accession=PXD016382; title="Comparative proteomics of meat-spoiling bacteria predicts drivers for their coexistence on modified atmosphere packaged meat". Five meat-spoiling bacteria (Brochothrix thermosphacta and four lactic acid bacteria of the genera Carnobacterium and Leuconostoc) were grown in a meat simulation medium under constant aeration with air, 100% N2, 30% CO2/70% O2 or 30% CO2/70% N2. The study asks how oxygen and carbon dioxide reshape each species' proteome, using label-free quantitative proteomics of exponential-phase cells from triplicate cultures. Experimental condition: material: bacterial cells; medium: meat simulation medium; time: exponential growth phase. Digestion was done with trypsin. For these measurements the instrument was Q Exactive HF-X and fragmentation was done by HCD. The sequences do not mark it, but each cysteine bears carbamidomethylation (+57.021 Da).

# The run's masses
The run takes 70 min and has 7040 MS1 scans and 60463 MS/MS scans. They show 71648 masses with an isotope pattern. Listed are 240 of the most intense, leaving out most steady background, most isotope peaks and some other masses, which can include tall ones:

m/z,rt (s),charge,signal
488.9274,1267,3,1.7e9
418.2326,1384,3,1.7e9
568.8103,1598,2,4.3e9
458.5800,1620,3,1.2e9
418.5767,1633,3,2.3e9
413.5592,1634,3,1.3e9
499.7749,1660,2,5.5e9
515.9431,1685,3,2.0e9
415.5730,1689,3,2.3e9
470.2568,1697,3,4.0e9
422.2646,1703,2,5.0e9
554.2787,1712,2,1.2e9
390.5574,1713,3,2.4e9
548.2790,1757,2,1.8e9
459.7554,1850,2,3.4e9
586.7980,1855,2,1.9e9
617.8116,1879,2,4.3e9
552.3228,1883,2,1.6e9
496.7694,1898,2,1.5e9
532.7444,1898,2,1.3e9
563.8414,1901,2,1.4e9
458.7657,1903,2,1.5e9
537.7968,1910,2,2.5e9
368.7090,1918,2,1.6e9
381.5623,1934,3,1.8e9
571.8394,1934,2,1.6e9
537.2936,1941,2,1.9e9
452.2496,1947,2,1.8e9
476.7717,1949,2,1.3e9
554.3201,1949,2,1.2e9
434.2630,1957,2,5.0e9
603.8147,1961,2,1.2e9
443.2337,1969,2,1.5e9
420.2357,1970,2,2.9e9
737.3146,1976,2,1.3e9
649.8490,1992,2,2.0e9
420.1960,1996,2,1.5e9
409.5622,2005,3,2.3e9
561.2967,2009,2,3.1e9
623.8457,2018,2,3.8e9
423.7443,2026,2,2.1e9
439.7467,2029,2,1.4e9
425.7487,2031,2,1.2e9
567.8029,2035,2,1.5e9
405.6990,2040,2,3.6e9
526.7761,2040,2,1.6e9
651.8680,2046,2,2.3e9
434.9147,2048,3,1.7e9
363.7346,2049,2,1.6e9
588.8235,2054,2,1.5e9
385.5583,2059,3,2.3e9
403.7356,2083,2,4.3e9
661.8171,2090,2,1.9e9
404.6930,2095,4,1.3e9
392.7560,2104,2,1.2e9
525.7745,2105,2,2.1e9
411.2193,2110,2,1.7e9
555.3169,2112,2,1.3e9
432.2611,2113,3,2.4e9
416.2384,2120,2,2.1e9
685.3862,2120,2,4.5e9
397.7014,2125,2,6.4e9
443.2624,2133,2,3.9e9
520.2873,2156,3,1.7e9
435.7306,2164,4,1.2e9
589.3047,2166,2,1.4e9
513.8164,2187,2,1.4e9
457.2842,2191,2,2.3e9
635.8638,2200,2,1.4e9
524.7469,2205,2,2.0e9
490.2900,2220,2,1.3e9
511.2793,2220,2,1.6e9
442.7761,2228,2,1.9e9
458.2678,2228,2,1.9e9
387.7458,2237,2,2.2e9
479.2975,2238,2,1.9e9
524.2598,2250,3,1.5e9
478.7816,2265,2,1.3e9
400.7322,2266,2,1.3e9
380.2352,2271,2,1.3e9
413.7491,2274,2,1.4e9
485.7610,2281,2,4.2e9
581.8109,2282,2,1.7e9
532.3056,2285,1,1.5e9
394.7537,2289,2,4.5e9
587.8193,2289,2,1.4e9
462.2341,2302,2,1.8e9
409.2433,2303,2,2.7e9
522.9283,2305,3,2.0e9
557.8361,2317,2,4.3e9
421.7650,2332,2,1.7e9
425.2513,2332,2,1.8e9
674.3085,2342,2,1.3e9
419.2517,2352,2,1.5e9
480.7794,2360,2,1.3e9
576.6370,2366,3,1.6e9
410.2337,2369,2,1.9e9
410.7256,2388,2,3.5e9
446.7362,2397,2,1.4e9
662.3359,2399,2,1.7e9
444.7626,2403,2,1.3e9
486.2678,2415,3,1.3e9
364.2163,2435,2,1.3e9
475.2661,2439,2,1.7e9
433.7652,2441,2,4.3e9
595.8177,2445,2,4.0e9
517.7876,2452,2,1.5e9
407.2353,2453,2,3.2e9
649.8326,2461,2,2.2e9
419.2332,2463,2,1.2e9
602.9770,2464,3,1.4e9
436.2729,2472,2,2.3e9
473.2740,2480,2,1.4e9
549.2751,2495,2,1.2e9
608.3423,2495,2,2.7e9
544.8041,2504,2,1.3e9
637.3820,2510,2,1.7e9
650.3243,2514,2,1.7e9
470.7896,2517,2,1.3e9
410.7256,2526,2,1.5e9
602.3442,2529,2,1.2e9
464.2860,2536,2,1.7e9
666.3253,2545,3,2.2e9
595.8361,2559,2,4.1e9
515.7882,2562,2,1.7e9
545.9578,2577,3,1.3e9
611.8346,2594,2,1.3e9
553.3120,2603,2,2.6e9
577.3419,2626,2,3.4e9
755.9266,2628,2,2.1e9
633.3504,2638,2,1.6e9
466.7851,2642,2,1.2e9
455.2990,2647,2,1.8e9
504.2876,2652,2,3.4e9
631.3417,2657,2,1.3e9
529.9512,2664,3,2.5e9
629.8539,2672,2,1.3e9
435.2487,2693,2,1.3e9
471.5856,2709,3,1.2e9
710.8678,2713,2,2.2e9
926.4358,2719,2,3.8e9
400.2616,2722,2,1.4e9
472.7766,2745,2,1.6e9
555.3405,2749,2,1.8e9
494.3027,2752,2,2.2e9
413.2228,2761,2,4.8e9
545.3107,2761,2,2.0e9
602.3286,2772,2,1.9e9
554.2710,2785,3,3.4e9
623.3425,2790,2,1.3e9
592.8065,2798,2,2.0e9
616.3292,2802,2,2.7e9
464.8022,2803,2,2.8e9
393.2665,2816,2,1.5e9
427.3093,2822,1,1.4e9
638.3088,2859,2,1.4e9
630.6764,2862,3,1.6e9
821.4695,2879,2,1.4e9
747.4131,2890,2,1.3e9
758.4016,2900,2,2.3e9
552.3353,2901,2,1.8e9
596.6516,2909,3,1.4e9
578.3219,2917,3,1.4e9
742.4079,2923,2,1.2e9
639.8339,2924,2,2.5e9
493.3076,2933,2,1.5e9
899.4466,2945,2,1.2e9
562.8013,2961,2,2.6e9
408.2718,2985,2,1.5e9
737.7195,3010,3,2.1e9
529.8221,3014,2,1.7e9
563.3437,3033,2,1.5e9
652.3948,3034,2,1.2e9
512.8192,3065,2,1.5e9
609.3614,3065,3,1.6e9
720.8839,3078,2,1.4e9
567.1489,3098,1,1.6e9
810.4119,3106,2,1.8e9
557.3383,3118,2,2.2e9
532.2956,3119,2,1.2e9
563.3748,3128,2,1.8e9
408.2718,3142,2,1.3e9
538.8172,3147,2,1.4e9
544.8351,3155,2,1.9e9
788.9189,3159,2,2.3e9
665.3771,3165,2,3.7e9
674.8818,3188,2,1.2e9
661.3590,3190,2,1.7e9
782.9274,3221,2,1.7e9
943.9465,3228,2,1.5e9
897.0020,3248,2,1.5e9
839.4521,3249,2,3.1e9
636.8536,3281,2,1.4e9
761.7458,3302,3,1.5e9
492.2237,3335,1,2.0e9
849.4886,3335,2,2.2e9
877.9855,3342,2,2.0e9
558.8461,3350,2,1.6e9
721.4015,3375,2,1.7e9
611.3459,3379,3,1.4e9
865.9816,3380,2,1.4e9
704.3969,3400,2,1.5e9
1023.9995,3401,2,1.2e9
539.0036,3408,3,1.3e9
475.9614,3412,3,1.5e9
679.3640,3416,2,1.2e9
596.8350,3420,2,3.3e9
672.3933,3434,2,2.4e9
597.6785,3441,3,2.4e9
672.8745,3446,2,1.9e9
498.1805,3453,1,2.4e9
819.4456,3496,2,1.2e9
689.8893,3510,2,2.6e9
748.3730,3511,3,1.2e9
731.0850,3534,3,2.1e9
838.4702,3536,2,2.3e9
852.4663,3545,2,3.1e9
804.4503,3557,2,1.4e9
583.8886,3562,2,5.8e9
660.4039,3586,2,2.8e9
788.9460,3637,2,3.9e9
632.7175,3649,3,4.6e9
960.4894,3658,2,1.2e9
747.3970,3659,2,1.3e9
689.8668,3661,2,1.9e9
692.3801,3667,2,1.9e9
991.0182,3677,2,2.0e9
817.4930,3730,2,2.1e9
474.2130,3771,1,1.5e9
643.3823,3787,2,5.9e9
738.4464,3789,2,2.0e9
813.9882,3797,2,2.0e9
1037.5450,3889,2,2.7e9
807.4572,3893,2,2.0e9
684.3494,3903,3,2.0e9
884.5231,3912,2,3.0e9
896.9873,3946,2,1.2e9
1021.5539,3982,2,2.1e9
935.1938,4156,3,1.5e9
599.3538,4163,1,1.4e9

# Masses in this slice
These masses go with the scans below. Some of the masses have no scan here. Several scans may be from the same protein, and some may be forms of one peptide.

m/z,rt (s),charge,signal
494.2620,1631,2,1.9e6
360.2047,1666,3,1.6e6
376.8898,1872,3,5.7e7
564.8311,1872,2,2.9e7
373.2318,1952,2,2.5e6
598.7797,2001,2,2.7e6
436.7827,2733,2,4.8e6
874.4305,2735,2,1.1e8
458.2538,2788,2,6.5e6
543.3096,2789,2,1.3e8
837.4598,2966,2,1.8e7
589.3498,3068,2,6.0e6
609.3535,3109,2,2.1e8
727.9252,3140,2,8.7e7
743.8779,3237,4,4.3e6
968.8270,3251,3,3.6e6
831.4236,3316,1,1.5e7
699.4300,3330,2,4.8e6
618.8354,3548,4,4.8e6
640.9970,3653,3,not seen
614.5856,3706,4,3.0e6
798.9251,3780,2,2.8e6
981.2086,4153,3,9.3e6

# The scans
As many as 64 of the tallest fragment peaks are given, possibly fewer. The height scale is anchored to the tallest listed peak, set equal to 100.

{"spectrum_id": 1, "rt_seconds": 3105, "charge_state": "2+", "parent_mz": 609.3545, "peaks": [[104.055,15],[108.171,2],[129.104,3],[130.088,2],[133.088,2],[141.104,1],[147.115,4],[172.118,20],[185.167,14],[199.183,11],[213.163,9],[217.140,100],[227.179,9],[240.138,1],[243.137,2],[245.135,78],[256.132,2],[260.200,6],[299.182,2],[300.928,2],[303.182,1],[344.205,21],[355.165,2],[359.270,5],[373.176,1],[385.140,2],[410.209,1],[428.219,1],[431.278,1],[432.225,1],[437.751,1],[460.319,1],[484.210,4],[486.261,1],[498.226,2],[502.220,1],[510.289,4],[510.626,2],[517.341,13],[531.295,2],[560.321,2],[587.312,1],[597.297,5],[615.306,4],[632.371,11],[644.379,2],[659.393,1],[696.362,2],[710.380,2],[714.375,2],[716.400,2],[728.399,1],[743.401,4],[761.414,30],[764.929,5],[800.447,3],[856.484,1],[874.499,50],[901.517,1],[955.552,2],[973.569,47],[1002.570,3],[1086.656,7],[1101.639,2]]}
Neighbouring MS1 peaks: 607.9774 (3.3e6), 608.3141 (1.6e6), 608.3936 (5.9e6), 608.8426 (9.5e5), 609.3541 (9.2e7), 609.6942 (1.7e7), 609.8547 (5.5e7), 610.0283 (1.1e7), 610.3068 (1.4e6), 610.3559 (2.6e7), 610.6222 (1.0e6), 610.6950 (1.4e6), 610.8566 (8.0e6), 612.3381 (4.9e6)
Candidates, best first:
1) MLVLEDGTVLK (0.99)
Source protein: Carbamoyl phosphate synthase small chain (pyrAA, A0A1D2JX70)
Identified fragments: 217.140 a2, 245.135 b2, 874.499 y8, 973.569 y9, 761.414 y7, 344.205 b3, 104.055 M immonium, 185.167 int(LV-CO), 517.341 y5, 632.371 y6, 213.163 int(LV), 1086.656 y10, 260.200 y2, 359.270 y3, 147.115 y1, 743.401 y7-H2O, 129.104 y1-H2O, 130.088 y1-NH3, 243.137 int(LE), 955.552 y9-H2O, 856.484 y8-H2O, 373.176 int(DGTV), 460.319 y4, 437.751 y8++

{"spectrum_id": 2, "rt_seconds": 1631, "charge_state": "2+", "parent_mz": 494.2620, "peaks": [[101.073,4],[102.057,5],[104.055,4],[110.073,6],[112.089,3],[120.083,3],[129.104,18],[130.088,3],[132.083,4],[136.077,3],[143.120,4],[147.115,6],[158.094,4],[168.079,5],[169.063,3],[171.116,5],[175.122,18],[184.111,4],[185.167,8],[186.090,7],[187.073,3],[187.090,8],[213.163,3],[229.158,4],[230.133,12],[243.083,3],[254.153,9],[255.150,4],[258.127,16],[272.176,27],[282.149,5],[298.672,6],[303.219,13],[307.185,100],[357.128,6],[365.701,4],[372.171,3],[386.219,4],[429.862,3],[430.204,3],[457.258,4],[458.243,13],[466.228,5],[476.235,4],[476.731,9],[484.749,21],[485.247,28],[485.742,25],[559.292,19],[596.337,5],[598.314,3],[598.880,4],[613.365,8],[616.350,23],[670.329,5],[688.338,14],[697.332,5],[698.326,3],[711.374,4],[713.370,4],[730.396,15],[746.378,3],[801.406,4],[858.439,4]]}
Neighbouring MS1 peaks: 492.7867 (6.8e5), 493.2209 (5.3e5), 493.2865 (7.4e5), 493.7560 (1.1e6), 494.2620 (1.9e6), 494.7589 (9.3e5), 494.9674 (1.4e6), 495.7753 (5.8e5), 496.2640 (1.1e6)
Candidates, best first:
1) AWNPTDKR (0.35)
2) QGIETGEPR at M+1 (0.15)
Different peptides fit this precursor.
Source protein: ParB/Sulfiredoxin domain-containing protein (BTBSAS_110072, A0A2X0QEM9), if the peptide is right
Identified fragments (first sequence): 616.350 y5, 175.122 y1, 258.127 b2, 730.396 y6, 303.219 y2, 230.133 a2, 158.094 y1-NH3, 713.370 y6-NH3, 365.701 y6++, 112.089 R-NH3 immonium, 372.171 b3

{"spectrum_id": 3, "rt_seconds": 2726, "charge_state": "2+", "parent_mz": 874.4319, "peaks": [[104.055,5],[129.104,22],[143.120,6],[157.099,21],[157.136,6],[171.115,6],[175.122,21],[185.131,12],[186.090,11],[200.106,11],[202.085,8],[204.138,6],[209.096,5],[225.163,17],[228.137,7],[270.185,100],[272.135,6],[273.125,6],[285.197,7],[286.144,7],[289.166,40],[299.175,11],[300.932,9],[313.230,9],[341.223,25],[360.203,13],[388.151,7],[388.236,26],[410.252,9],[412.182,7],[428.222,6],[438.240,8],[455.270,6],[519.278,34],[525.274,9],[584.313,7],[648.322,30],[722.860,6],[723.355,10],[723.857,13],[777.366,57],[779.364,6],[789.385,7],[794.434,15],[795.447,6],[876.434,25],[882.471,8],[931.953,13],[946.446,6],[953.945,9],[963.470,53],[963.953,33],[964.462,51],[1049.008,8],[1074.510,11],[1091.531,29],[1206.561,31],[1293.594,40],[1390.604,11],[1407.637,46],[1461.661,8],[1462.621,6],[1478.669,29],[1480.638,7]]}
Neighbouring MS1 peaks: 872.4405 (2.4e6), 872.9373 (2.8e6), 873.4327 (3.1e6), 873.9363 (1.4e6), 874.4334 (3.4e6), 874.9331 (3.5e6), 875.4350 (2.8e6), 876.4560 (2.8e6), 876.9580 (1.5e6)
Candidates, best first:
1) GVIANSDQSVEEMVNR (0.99)
Source protein: Carbamoyl phosphate synthase small chain (pyrAA, A0A1D2JX70)
Identified fragments: 270.185 b3, 777.366 y6, 963.470 y8, 1407.637 y12, 289.166 y2, 1293.594 y11, 519.278 y4, 1206.561 y10, 648.322 y5, 1091.531 y9, 1478.669 y13, 388.236 y3, 341.223 b4, 876.434 y7, 129.104 a2, 157.099 b2, 175.122 y1, 185.131 int(IA), 1074.510 y9-NH3, 299.175 int(IAN), 1390.604 y12-NH3, 186.090 int(AN), 313.230 a4, 525.274 b6-NH3, 1461.661 y13-NH3, 202.085 int(NS), 438.240 b5-NH3, 388.151 int(ANSD), 157.136 int(IA-CO), 946.446 y8-NH3, 273.125 int(ANS), 455.270 b5, 104.055 M immonium

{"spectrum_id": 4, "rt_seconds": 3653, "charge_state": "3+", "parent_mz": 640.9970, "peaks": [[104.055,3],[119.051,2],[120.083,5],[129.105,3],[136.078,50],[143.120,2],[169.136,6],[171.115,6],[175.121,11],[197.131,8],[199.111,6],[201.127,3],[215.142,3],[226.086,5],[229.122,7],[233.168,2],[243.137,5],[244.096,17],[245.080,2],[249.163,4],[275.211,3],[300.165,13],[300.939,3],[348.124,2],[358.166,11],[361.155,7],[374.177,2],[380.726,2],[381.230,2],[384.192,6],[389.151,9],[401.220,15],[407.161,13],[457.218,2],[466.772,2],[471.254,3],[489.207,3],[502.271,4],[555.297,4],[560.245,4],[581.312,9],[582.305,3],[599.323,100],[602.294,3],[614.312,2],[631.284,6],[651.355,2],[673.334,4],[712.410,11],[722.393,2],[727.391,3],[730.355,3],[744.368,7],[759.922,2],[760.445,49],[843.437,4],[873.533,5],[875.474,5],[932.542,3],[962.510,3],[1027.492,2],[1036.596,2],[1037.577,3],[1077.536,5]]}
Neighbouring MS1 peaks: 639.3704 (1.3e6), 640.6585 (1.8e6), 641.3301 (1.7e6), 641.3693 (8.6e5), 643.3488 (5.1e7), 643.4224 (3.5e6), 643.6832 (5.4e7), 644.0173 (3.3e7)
Candidates, best first: unknown

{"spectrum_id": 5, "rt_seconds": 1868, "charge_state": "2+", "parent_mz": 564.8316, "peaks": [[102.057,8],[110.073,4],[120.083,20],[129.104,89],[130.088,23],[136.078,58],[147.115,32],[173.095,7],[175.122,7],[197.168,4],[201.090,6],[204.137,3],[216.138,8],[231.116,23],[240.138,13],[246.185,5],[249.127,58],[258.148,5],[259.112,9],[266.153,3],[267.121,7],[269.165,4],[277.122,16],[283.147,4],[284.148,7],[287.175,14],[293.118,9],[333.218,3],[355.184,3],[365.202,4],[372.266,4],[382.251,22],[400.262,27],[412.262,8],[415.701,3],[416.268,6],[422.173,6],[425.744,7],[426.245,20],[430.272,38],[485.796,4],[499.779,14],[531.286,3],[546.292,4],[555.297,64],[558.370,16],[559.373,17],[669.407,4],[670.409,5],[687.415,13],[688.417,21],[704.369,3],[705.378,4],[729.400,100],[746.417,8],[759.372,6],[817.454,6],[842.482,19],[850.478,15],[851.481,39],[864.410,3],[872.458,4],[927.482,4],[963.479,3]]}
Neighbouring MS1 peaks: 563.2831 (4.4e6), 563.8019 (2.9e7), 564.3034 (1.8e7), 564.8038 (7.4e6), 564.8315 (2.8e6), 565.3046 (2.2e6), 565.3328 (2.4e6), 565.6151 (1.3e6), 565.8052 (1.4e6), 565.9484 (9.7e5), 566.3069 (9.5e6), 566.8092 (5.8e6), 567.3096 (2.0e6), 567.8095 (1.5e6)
Candidates, best first:
1) ASKLPTDQIR (0.99)
Source protein: Carbamoyl phosphate synthase small chain (pyrAA, A0A1D2JX70)
Identified fragments: 729.400 y6, 400.262 b4, 382.251 b4-H2O, 842.482 y7, 287.175 b3, 175.122 y1, 416.268 y3, 269.165 b3-H2O, 485.796 y8++, 365.202 y6++, 372.266 a4

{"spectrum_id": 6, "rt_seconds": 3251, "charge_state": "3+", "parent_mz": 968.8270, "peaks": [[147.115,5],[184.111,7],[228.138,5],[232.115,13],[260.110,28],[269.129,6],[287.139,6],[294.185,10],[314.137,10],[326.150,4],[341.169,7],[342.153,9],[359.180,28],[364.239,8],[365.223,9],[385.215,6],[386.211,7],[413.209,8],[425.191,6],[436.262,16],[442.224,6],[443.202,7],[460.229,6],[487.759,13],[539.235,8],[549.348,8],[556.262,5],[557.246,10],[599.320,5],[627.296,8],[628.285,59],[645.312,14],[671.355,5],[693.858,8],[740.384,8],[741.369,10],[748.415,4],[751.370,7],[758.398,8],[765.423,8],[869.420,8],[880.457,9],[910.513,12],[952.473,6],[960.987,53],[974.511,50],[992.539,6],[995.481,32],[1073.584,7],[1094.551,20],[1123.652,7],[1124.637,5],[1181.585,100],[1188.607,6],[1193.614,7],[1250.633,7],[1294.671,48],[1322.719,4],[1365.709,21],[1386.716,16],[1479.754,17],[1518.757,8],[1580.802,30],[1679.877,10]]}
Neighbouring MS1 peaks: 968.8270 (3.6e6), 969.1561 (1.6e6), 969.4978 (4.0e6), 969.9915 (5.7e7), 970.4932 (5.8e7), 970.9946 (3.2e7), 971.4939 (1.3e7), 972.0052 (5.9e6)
Candidates, best first:
1) LLHPDGVM[+15.9949]LSNGPGNPTDVPEALEM[+15.9949]IR (0.90)
Source protein: Carbamoyl phosphate synthase small chain (pyrAA, A0A1D2JX70)
Identified fragments: 974.511 y8, 1386.716 y12, 487.759 y8++, 910.513 y8-CH4SO, 364.239 b3, 1518.757 b15, 693.858 y12++, 751.370 b15-NH3++, 1193.614 b11, 1250.633 b12, 1073.584 y9, 992.539 b9, 1188.607 y10, 1322.719 y12-CH4SO, 748.415 y6

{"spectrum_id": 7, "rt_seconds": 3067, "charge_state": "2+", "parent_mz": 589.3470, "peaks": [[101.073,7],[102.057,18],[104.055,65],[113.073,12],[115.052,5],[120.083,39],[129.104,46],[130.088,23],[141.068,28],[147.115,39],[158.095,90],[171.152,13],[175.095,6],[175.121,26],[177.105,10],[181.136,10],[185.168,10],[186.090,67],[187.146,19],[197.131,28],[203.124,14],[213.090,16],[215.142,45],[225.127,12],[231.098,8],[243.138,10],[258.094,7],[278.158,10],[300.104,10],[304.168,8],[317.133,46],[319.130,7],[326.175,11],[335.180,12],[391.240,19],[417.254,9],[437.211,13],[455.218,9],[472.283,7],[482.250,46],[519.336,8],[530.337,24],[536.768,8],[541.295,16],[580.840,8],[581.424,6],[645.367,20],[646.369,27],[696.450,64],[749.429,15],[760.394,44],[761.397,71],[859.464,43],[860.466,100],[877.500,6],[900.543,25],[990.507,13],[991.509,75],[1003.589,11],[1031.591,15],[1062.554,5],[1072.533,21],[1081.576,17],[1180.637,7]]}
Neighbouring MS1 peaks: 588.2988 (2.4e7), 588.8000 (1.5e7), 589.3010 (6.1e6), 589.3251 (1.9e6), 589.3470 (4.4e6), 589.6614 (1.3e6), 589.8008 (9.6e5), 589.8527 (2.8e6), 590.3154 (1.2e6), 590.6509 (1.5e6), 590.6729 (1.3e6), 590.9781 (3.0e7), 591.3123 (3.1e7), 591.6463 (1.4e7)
Candidates, best first:
1) RVVLIDFGMK (0.90)
Source protein: Carbamoyl phosphate synthase small chain (pyrAA, A0A1D2JX70)
Identified fragments: 104.055 M immonium, 696.450 b6, 482.250 y4, 129.104 y1-H2O, 147.115 y1, 120.083 F immonium, 900.543 b8, 130.088 y1-NH3, 1031.591 b9, 335.180 y3, 1003.589 a9, 278.158 y2, 580.840 p-NH3++, 581.424 b5
Probably co-isolated: NAMVDDLLER (2+), giving 175.121 y1, 186.090 b2, 304.168 y2, 317.133 b3, 417.254 y3, 530.337 y4, 645.367 y5, 760.394 y6, 859.464 y7, 990.507 y8

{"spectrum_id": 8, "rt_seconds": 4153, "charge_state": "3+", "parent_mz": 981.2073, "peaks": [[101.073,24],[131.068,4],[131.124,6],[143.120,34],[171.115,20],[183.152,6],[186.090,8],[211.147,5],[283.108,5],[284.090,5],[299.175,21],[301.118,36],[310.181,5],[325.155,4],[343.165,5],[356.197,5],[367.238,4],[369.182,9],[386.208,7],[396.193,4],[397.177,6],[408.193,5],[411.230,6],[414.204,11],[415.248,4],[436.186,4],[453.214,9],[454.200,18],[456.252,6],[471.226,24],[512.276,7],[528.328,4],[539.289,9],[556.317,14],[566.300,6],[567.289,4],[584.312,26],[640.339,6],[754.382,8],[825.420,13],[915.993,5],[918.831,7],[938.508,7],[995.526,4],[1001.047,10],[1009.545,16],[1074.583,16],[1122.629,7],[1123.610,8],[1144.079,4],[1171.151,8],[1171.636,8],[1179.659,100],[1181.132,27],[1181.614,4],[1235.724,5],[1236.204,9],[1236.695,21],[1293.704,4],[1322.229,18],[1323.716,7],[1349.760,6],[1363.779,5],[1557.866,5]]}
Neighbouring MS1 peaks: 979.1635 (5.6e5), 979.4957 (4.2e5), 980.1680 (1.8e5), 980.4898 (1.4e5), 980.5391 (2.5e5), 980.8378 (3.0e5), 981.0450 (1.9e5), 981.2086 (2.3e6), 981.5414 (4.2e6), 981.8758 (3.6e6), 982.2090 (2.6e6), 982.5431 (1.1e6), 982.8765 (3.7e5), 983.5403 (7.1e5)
Candidates, best first:
1) GIQGDIPIFGICLGHQLIALANGATTYK (0.99)
Source protein: Carbamoyl phosphate synthase small chain (pyrAA, A0A1D2JX70)
Identified fragments: 1179.659 y22++, 301.118 int(QGD), 143.120 a2, 584.312 b6, 471.226 b5, 101.073 Q immonium, 1236.695 y23++ isotope, 299.175 b3, 171.115 b2, 1322.229 y25++, 454.200 b5-NH3, 1009.545 y10, 1074.583 y20++, 556.317 a6, 825.420 y8, 414.204 int(IQGD), 1001.047 y19++, 1236.204 y23++, 369.182 y7-NH3++, 453.214 b5-H2O, 754.382 y7, 1171.151 b23-H2O++, 1171.636 b23-NH3++, 186.090 int(QG), 938.508 y9, 1122.629 y11, 512.276 y4, 183.152 int(IP-CO), 640.339 y6, 411.230 y3, 566.300 b6-H2O, 1557.866 y15, 915.993 y17++, 1235.724 y12, 356.197 b4, 310.181 y2, 1363.779 y13, 211.147 int(IP), 567.289 b6-NH3, 1293.704 y24++, 528.328 int(PIFGI)

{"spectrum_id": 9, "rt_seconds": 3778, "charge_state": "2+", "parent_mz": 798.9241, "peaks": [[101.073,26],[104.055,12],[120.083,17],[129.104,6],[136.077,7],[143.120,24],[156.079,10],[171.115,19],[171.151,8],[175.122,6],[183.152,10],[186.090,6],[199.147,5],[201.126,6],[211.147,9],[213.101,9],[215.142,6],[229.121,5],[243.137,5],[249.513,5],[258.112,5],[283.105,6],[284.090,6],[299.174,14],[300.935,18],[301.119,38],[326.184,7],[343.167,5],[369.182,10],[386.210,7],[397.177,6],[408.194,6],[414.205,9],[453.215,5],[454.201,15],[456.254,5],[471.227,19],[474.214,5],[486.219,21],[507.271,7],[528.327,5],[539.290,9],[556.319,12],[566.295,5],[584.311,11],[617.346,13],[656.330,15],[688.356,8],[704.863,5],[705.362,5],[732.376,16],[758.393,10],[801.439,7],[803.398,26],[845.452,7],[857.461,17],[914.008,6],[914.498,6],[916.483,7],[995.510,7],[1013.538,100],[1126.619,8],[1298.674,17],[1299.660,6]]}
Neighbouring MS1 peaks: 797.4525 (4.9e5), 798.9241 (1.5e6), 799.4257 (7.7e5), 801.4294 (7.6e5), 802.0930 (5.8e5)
Compared with scan 8, this peptide measures about 1344.77 Da lighter. The peaks in common include that scan's b2, b3, b5 and b6. Shifted by that mass, divided by the ion's charge: that scan's y15 to 213.101 (y2 here), y22++ to 507.271 (y9++ here).
Candidates, best first:
1) GIQGDIPIFGICLGH (0.99)
Source protein: Carbamoyl phosphate synthase small chain (pyrAA, A0A1D2JX70)
Identified fragments: 1013.538 y9, 301.119 int(QGD), 101.073 Q immonium, 803.398 y7, 143.120 a2, 486.219 y4, 171.115 b2, 471.227 b5, 120.083 F immonium, 1298.674 y12, 656.330 y6, 454.201 b5-NH3, 299.174 b3, 556.319 a6, 584.311 b6, 156.079 y1, 183.152 int(IP-CO), 213.101 y2, 211.147 int(IP), 414.205 int(IQGD), 1126.619 y10, 688.356 int(PIFGIC), 326.184 y3, 916.483 y8, 507.271 y9++, 186.090 int(QG), 201.126 int(DI-CO), 453.215 b5-H2O, 705.362 y13-NH3++, 566.295 b6-H2O, 229.121 int(DI), 528.327 int(PIFGI), 704.863 y13-H2O++

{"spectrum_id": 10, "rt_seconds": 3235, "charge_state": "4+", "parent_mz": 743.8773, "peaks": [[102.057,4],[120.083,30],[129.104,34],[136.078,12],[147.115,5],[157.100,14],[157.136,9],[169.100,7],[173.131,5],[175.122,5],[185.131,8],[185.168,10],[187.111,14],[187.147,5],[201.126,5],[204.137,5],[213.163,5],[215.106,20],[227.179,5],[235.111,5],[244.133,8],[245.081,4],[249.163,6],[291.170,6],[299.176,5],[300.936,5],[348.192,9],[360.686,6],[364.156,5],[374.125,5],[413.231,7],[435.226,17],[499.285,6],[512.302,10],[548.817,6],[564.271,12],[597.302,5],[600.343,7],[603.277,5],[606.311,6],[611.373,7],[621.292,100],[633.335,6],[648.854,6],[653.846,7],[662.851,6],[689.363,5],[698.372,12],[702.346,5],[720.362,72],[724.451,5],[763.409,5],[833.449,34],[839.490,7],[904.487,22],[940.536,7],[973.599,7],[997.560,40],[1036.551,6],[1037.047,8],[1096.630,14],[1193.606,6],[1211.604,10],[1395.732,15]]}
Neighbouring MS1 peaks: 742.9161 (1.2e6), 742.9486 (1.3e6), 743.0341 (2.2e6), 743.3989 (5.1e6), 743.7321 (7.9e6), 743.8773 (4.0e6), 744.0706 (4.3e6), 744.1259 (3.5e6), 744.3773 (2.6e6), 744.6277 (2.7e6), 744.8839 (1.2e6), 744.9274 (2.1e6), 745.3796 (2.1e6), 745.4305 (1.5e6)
Candidates, best first:
1) VDFTSQNHGFAVDEESLVGTDLVVTHR (0.90)
Source protein: Carbamoyl phosphate synthase small chain (pyrAA, A0A1D2JX70)
Identified fragments: 997.560 y9, 120.083 F immonium, 215.106 b2, 1096.630 y10, 187.111 a2, 512.302 y4, 413.231 y3, 839.490 y7, 611.373 y5, 940.536 y8, 548.817 y10++, 499.285 y9++, 364.156 int(DFT), 374.125 int(DEE), 175.122 y1, 102.057 E immonium

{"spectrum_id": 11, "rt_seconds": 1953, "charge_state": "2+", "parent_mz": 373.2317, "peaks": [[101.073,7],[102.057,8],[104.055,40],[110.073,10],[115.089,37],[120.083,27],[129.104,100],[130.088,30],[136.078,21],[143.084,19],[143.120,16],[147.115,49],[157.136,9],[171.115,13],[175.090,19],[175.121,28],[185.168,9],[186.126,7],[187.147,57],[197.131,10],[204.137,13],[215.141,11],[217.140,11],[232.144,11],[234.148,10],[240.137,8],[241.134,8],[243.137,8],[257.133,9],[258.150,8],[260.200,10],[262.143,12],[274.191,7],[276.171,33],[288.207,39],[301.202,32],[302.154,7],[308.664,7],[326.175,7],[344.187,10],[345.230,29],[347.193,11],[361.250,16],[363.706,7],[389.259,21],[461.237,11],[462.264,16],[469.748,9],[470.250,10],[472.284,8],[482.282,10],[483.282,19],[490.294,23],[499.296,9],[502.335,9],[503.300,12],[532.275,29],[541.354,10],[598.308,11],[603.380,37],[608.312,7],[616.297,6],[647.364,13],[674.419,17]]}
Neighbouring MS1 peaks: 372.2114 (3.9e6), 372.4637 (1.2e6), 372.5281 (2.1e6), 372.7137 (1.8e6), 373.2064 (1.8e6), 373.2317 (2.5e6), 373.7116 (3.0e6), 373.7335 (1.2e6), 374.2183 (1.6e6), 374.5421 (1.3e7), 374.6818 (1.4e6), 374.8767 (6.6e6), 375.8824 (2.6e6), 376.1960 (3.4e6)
Candidates, best first:
1) AAIETLK (0.99)
Source protein: Ribulose-phosphate 3-epimerase (rpe, A0A1D2LDR8)
Identified fragments: 129.104 y1-H2O, 147.115 y1, 115.089 a2, 603.380 y5, 130.088 y1-NH3, 490.294 y4, 143.084 b2, 674.419 y6, 361.250 y3, 260.200 y2, 344.187 int(IET), 102.057 E immonium, 472.284 y4-H2O, 326.175 int(IET-H2O)

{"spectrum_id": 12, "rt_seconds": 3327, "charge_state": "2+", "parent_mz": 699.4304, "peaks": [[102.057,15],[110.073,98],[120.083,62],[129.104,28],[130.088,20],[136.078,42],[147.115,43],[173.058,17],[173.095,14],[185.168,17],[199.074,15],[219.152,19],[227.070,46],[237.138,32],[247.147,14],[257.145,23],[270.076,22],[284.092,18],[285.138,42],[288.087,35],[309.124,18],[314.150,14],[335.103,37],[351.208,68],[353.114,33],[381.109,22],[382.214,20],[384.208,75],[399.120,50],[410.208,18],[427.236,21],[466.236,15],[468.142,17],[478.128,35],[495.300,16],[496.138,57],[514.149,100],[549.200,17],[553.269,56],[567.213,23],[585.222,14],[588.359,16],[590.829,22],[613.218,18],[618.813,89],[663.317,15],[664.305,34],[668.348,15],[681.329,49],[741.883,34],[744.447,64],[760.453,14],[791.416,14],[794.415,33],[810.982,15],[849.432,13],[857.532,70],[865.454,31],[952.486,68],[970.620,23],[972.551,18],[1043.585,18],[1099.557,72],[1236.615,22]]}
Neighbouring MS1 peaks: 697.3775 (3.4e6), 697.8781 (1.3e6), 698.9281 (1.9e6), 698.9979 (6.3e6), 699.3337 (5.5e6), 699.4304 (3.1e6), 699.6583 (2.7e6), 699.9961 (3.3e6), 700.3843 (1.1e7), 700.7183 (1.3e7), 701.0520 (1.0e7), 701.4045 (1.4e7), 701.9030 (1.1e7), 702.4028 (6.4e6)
Candidates, best first: unassigned

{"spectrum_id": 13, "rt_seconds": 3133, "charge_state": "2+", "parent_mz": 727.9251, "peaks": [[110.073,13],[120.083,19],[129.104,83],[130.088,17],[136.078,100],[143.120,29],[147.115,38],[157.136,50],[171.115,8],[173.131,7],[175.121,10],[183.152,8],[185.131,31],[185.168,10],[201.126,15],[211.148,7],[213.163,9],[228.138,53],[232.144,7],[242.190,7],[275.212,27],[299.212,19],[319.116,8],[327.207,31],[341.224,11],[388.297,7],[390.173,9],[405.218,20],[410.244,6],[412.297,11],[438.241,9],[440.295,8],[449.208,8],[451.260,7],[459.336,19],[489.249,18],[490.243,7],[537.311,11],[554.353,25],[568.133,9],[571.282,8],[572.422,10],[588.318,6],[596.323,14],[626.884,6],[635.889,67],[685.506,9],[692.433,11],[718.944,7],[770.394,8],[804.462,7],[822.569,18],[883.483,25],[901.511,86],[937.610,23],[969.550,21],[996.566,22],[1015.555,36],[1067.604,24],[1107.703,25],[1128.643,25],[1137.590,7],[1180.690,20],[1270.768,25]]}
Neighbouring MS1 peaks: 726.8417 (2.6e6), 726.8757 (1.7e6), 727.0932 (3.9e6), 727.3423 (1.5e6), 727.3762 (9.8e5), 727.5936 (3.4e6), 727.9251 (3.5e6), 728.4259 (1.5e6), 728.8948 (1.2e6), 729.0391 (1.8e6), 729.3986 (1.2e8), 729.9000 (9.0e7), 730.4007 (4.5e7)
Candidates, best first:
1) AGVVLNPGTSLDALK (0.90)
Source protein: Ribulose-phosphate 3-epimerase (rpe, A0A1D2LDR8)
Identified fragments: 901.511 y9, 129.104 y1-H2O, 228.138 b3, 147.115 y1, 1015.555 y10, 327.207 b4, 1128.643 y11, 299.212 a4, 130.088 y1-NH3, 412.297 a5, 537.311 b6-NH3, 440.295 b5, 571.282 int(PGTSLD), 804.462 y8, 242.190 y2-H2O, 451.260 y9++

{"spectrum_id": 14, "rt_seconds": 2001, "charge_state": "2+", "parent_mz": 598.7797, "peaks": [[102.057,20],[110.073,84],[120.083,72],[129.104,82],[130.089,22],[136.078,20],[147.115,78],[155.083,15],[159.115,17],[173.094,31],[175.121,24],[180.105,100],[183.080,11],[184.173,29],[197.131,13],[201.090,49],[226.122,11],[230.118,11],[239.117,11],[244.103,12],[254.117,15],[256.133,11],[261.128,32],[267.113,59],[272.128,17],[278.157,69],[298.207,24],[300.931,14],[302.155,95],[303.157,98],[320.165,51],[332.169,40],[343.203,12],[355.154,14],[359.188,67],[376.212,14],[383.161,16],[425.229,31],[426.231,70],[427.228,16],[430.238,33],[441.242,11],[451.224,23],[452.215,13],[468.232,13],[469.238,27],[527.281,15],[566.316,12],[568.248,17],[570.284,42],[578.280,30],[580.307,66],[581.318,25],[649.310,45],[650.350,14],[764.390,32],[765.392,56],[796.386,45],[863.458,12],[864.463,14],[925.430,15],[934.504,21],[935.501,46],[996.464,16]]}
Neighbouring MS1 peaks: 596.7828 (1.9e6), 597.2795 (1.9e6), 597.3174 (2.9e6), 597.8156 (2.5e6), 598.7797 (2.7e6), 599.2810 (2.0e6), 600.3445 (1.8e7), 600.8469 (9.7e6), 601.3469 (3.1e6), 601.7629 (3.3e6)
Candidates, best first:
1) EAAEFASNW[+15.9949]R (0.70)
Source protein: Carbamoyl phosphate synthase small chain (pyrAA, A0A1D2JX70), if the peptide is right
Identified fragments: 120.083 F immonium, 359.188 y2-H2O, 201.090 b2, 796.386 y6, 649.310 y5, 173.094 a2, 578.280 y4, 175.121 y1, 102.057 a1, 272.128 b3, 996.464 y8, 383.161 b4-H2O, 254.117 b3-H2O, 925.430 y7, 183.080 b2-H2O

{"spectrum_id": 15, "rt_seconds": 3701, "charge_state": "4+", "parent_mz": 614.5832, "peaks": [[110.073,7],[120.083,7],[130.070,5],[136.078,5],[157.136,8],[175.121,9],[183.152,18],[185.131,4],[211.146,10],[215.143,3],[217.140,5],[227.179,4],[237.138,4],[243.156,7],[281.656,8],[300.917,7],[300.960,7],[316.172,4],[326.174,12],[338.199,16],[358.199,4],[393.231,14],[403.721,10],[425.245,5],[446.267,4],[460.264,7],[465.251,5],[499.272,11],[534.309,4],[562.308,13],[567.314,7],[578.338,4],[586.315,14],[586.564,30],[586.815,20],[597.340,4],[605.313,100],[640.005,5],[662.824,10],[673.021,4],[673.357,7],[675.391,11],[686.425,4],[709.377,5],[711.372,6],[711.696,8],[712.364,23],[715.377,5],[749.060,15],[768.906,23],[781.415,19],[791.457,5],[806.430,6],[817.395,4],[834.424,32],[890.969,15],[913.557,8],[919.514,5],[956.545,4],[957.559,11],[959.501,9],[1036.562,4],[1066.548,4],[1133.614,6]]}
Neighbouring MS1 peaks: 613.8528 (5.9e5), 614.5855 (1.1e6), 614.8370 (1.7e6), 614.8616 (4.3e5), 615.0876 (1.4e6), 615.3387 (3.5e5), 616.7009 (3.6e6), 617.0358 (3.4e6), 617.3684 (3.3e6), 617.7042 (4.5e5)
Candidates, best first:
1) LPLDVHLMIVDPDRYIGDFAR (0.99)
Source protein: Ribulose-phosphate 3-epimerase (rpe, A0A1D2LDR8)
Identified fragments: 605.313 y10++, 834.424 y14++, 586.564 y20++++ isotope, 768.906 y13++, 712.364 y12++, 586.815 y20++++ 2nd isotope, 781.415 y20+++, 183.152 a2, 338.199 b6++, 749.060 y19+++, 890.969 y15++, 393.231 y3, 586.315 y20++++, 562.308 int(PLDVH), 326.174 int(PLD), 675.391 b6, 499.272 y8++, 662.824 y11++, 211.146 b2, 959.501 y16++, 175.121 y1, 110.073 H immonium, 673.357 y17+++ isotope, 120.083 F immonium, 460.264 b8++, 711.372 y18+++, 425.245 int(PLDV), 465.251 int(LDVH), 919.514 b8, 640.005 y16+++, 136.078 Y immonium, 1066.548 y18++, 237.138 int(VH), 673.021 y17+++

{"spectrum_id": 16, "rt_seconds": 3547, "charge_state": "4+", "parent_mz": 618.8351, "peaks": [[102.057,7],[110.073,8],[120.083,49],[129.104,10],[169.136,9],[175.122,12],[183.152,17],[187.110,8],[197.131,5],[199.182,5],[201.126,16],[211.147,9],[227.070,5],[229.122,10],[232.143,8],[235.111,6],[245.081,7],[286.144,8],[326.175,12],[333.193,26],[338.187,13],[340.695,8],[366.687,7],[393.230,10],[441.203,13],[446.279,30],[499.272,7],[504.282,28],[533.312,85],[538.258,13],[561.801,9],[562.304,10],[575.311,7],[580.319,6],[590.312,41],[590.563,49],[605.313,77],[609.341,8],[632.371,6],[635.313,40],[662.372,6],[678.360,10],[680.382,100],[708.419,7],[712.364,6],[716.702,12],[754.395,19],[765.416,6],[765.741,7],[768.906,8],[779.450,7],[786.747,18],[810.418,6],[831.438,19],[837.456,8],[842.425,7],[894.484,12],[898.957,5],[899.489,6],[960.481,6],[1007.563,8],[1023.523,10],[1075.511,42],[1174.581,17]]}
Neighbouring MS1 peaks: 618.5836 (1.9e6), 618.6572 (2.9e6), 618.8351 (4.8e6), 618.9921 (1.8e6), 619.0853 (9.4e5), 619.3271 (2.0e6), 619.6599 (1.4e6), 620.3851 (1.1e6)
Candidates, best first:
1) LPLDVHLM[+15.9949]IVDPDRYIGDFAR at M+1 (0.99)
Source protein: Ribulose-phosphate 3-epimerase (rpe, A0A1D2LDR8)
Identified fragments: 680.382 b12++, 605.313 y10++, 120.083 F immonium, 590.563 y20++++ isotope, 590.312 y20++++, 754.395 y19+++, 786.747 y20+++, 183.152 a2, 326.175 int(PLD), 175.122 y1, 716.702 y18+++, 393.230 y3, 562.304 int(PLDVH), 211.147 b2, 286.144 int(IGD), 768.906 y13++, 110.073 H immonium, 842.425 y14++, 499.272 y8++, 712.364 y12++

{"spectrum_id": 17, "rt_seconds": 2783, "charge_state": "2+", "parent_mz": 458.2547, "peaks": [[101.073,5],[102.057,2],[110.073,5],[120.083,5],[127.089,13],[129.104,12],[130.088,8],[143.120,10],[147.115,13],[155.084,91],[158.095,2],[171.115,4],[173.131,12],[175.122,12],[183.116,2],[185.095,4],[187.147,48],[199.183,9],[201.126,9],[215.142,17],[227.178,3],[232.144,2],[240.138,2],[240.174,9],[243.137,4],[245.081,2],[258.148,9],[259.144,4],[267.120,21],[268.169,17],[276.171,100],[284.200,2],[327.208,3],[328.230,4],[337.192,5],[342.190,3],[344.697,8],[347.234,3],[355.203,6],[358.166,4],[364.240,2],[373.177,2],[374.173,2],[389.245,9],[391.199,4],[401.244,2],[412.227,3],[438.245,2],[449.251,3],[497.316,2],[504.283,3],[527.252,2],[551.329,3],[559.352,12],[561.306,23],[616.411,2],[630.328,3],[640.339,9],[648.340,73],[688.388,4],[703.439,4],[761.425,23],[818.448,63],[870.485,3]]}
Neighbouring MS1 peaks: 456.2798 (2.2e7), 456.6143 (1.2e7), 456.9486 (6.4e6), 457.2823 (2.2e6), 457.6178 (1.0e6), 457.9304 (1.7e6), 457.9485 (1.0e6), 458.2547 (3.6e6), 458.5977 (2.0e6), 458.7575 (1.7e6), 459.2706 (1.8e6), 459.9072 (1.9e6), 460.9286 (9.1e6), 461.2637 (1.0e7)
Candidates, best first:
1) PGISGIDTR (0.99)
Source protein: Carbamoyl phosphate synthase small chain (pyrAA, A0A1D2JX70)
Identified fragments: 276.171 y2, 155.084 b2, 648.340 y6, 818.448 y8, 561.306 y5, 761.425 y7, 268.169 b3, 127.089 a2, 173.131 int(IS-CO), 175.122 y1, 143.120 int(GI-CO), 240.174 a3, 258.148 int(GIS), 201.126 int(IS), 640.339 b7, 355.203 b4, 337.192 b4-H2O, 391.199 y3, 171.115 int(GI), 259.144 y2-NH3, 504.283 y4, 412.227 b5, 327.208 a4, 449.251 p-H2O++, 630.328 y6-H2O, 373.177 int(SGID), 240.138 int(GIS-H2O), 158.095 y1-NH3, 374.173 y3-NH3, 183.116 int(IS-H2O)

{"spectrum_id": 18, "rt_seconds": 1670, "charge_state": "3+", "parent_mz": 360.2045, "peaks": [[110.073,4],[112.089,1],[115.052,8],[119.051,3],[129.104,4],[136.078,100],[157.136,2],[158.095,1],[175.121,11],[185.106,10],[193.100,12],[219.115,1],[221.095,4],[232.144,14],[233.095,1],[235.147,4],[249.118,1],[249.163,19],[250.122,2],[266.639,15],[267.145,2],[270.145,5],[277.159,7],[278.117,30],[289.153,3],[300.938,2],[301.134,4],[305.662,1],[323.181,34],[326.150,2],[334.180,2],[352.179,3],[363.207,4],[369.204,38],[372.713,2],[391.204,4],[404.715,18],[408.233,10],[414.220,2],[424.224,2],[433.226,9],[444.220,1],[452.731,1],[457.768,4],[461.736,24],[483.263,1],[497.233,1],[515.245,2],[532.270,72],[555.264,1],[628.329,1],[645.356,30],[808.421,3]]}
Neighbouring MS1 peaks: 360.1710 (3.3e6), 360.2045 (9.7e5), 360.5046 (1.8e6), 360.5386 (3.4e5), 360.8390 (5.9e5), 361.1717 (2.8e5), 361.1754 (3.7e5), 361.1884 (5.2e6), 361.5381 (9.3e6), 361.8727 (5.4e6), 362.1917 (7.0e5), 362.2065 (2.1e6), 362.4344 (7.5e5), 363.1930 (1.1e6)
Candidates, best first:
1) YVALEGNRR at M+1 (0.50)
Source protein: ParB/Sulfiredoxin domain-containing protein (BTBSAS_110072, A0A2X0QEM9), if the peptide is right
Identified fragments: 136.078 Y immonium, 175.121 y1, 408.233 y7++, 457.768 y8++, 235.147 a2, 334.180 b3, 372.713 y6++, 158.095 y1-NH3, 112.089 R-NH3 immonium

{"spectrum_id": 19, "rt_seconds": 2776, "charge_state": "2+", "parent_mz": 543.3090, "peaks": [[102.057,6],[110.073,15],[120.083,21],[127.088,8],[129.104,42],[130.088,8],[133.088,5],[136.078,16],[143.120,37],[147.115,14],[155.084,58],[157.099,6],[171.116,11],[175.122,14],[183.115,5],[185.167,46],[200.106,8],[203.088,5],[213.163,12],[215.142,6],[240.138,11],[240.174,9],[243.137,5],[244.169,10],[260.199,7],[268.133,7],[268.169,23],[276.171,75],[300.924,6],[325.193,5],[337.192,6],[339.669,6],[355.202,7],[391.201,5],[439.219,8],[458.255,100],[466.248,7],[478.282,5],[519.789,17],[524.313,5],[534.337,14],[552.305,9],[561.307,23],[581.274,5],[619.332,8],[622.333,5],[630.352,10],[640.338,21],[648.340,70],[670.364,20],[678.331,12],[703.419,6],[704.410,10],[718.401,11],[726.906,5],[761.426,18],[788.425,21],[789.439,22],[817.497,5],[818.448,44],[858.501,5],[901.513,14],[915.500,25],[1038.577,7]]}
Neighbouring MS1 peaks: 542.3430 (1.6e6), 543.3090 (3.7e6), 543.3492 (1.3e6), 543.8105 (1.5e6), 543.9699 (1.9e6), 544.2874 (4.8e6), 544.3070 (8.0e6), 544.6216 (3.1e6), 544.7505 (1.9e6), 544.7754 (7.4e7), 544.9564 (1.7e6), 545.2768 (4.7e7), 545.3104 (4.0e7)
Compared with scan 17, this peptide measures about 170.11 Da heavier. The two peak together, so the shorter may have broken off the longer in the ion source. Recurring here: scan 17's y1, y2, y3, y5, y6, y7 and y8. Shifted by that mass: that scan's b2 to 325.193 (b4 here).
Candidates, best first:
1) GIPGISGIDTR (0.99)
Source protein: Carbamoyl phosphate synthase small chain (pyrAA, A0A1D2JX70)
Identified fragments: 458.255 y9++, 276.171 y2, 648.340 y6, 155.084 int(PG), 818.448 y8, 143.120 a2, 915.500 y9, 268.169 b3, 561.307 y5, 761.426 y7, 175.122 y1, 171.116 b2, 240.174 a3, 127.088 int(PG-CO), 355.202 int(PGIS), 325.193 b4, 391.201 y3
Probably co-isolated: AGAVAVMALER (2+), giving 200.106 b3, 619.332 y5, 718.401 y6, 789.439 y7

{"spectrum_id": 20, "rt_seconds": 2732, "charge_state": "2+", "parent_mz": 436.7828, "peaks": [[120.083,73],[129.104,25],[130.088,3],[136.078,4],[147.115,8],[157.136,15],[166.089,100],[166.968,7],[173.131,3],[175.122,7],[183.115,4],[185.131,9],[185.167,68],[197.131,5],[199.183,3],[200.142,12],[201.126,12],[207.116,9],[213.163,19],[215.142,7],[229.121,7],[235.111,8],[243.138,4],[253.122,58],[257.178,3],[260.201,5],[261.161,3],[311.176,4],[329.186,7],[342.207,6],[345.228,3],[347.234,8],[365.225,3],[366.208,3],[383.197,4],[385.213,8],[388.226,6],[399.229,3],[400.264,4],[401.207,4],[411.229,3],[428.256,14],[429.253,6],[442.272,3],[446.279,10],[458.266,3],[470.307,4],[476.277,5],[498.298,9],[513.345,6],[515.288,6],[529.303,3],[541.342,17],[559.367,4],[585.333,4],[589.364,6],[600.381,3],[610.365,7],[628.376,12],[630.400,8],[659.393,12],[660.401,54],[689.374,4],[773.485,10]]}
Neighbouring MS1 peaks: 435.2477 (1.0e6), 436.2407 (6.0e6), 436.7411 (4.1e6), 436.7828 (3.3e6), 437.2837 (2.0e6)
Candidates, best first:
1) VIALESLK (0.99)
Source protein: ParB/Sulfiredoxin domain-containing protein (BTBSAS_110072, A0A2X0QEM9)
Identified fragments: 185.167 a2, 660.401 y6, 129.104 y1-H2O, 213.163 b2, 773.485 y7, 347.234 y3, 147.115 y1, 589.364 y5, 260.201 y2, 476.277 y4, 401.207 int(ALES), 130.088 y1-NH3, 458.266 y4-H2O

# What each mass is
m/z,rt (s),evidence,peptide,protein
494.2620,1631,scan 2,AWNPTDKR (only a guess),"ParB/Sulfiredoxin domain-containing protein (A0A2X0QEM9), if the peptide is right"
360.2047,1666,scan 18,YVALEGNRR at M+1 (uncertain),"ParB/Sulfiredoxin domain-containing protein (A0A2X0QEM9), if the peptide is right"
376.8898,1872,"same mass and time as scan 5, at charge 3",ASKLPTDQIR,pyrAA
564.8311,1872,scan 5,ASKLPTDQIR,pyrAA
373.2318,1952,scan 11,AAIETLK,rpe
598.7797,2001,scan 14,EAAEFASNW[+15.9949]R (uncertain),"pyrAA, if the peptide is right"
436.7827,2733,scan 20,VIALESLK,ParB/Sulfiredoxin domain-containing protein (A0A2X0QEM9)
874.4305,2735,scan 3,GVIANSDQSVEEMVNR,pyrAA
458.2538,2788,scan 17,PGISGIDTR,pyrAA
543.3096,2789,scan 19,GIPGISGIDTR,pyrAA
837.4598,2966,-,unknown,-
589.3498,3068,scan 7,RVVLIDFGMK,pyrAA
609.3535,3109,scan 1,MLVLEDGTVLK,pyrAA
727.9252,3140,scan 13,AGVVLNPGTSLDALK,rpe
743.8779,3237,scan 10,VDFTSQNHGFAVDEESLVGTDLVVTHR,pyrAA
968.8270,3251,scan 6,LLHPDGVM[+15.9949]LSNGPGNPTDVPEALEM[+15.9949]IR,pyrAA
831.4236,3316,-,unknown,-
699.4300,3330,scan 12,unknown,-
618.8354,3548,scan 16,LPLDVHLM[+15.9949]IVDPDRYIGDFAR at M+1,rpe
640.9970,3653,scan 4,unknown,-
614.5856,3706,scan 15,LPLDVHLMIVDPDRYIGDFAR,rpe
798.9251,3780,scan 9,GIQGDIPIFGICLGH,pyrAA
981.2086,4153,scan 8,GIQGDIPIFGICLGHQLIALANGATTYK,pyrAA

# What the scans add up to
- Scans 1, 3, 5, 6, 7, 8, 9, 10, 17 and 19: 10 peptides of Carbamoyl phosphate synthase small chain (pyrAA, A0A1D2JX70). These scans cover residues 5-15, 105-115, 129-144, 147-156, 172-181, 209-263 and 283-309 of its 363 residues. Scan 14 may belong here too.
- Scans 11, 13, 15 and 16: 3 peptides of Ribulose-phosphate 3-epimerase (rpe, A0A1D2LDR8). These scans cover residues 60-80, 110-124 and 207-213 of its 217 residues.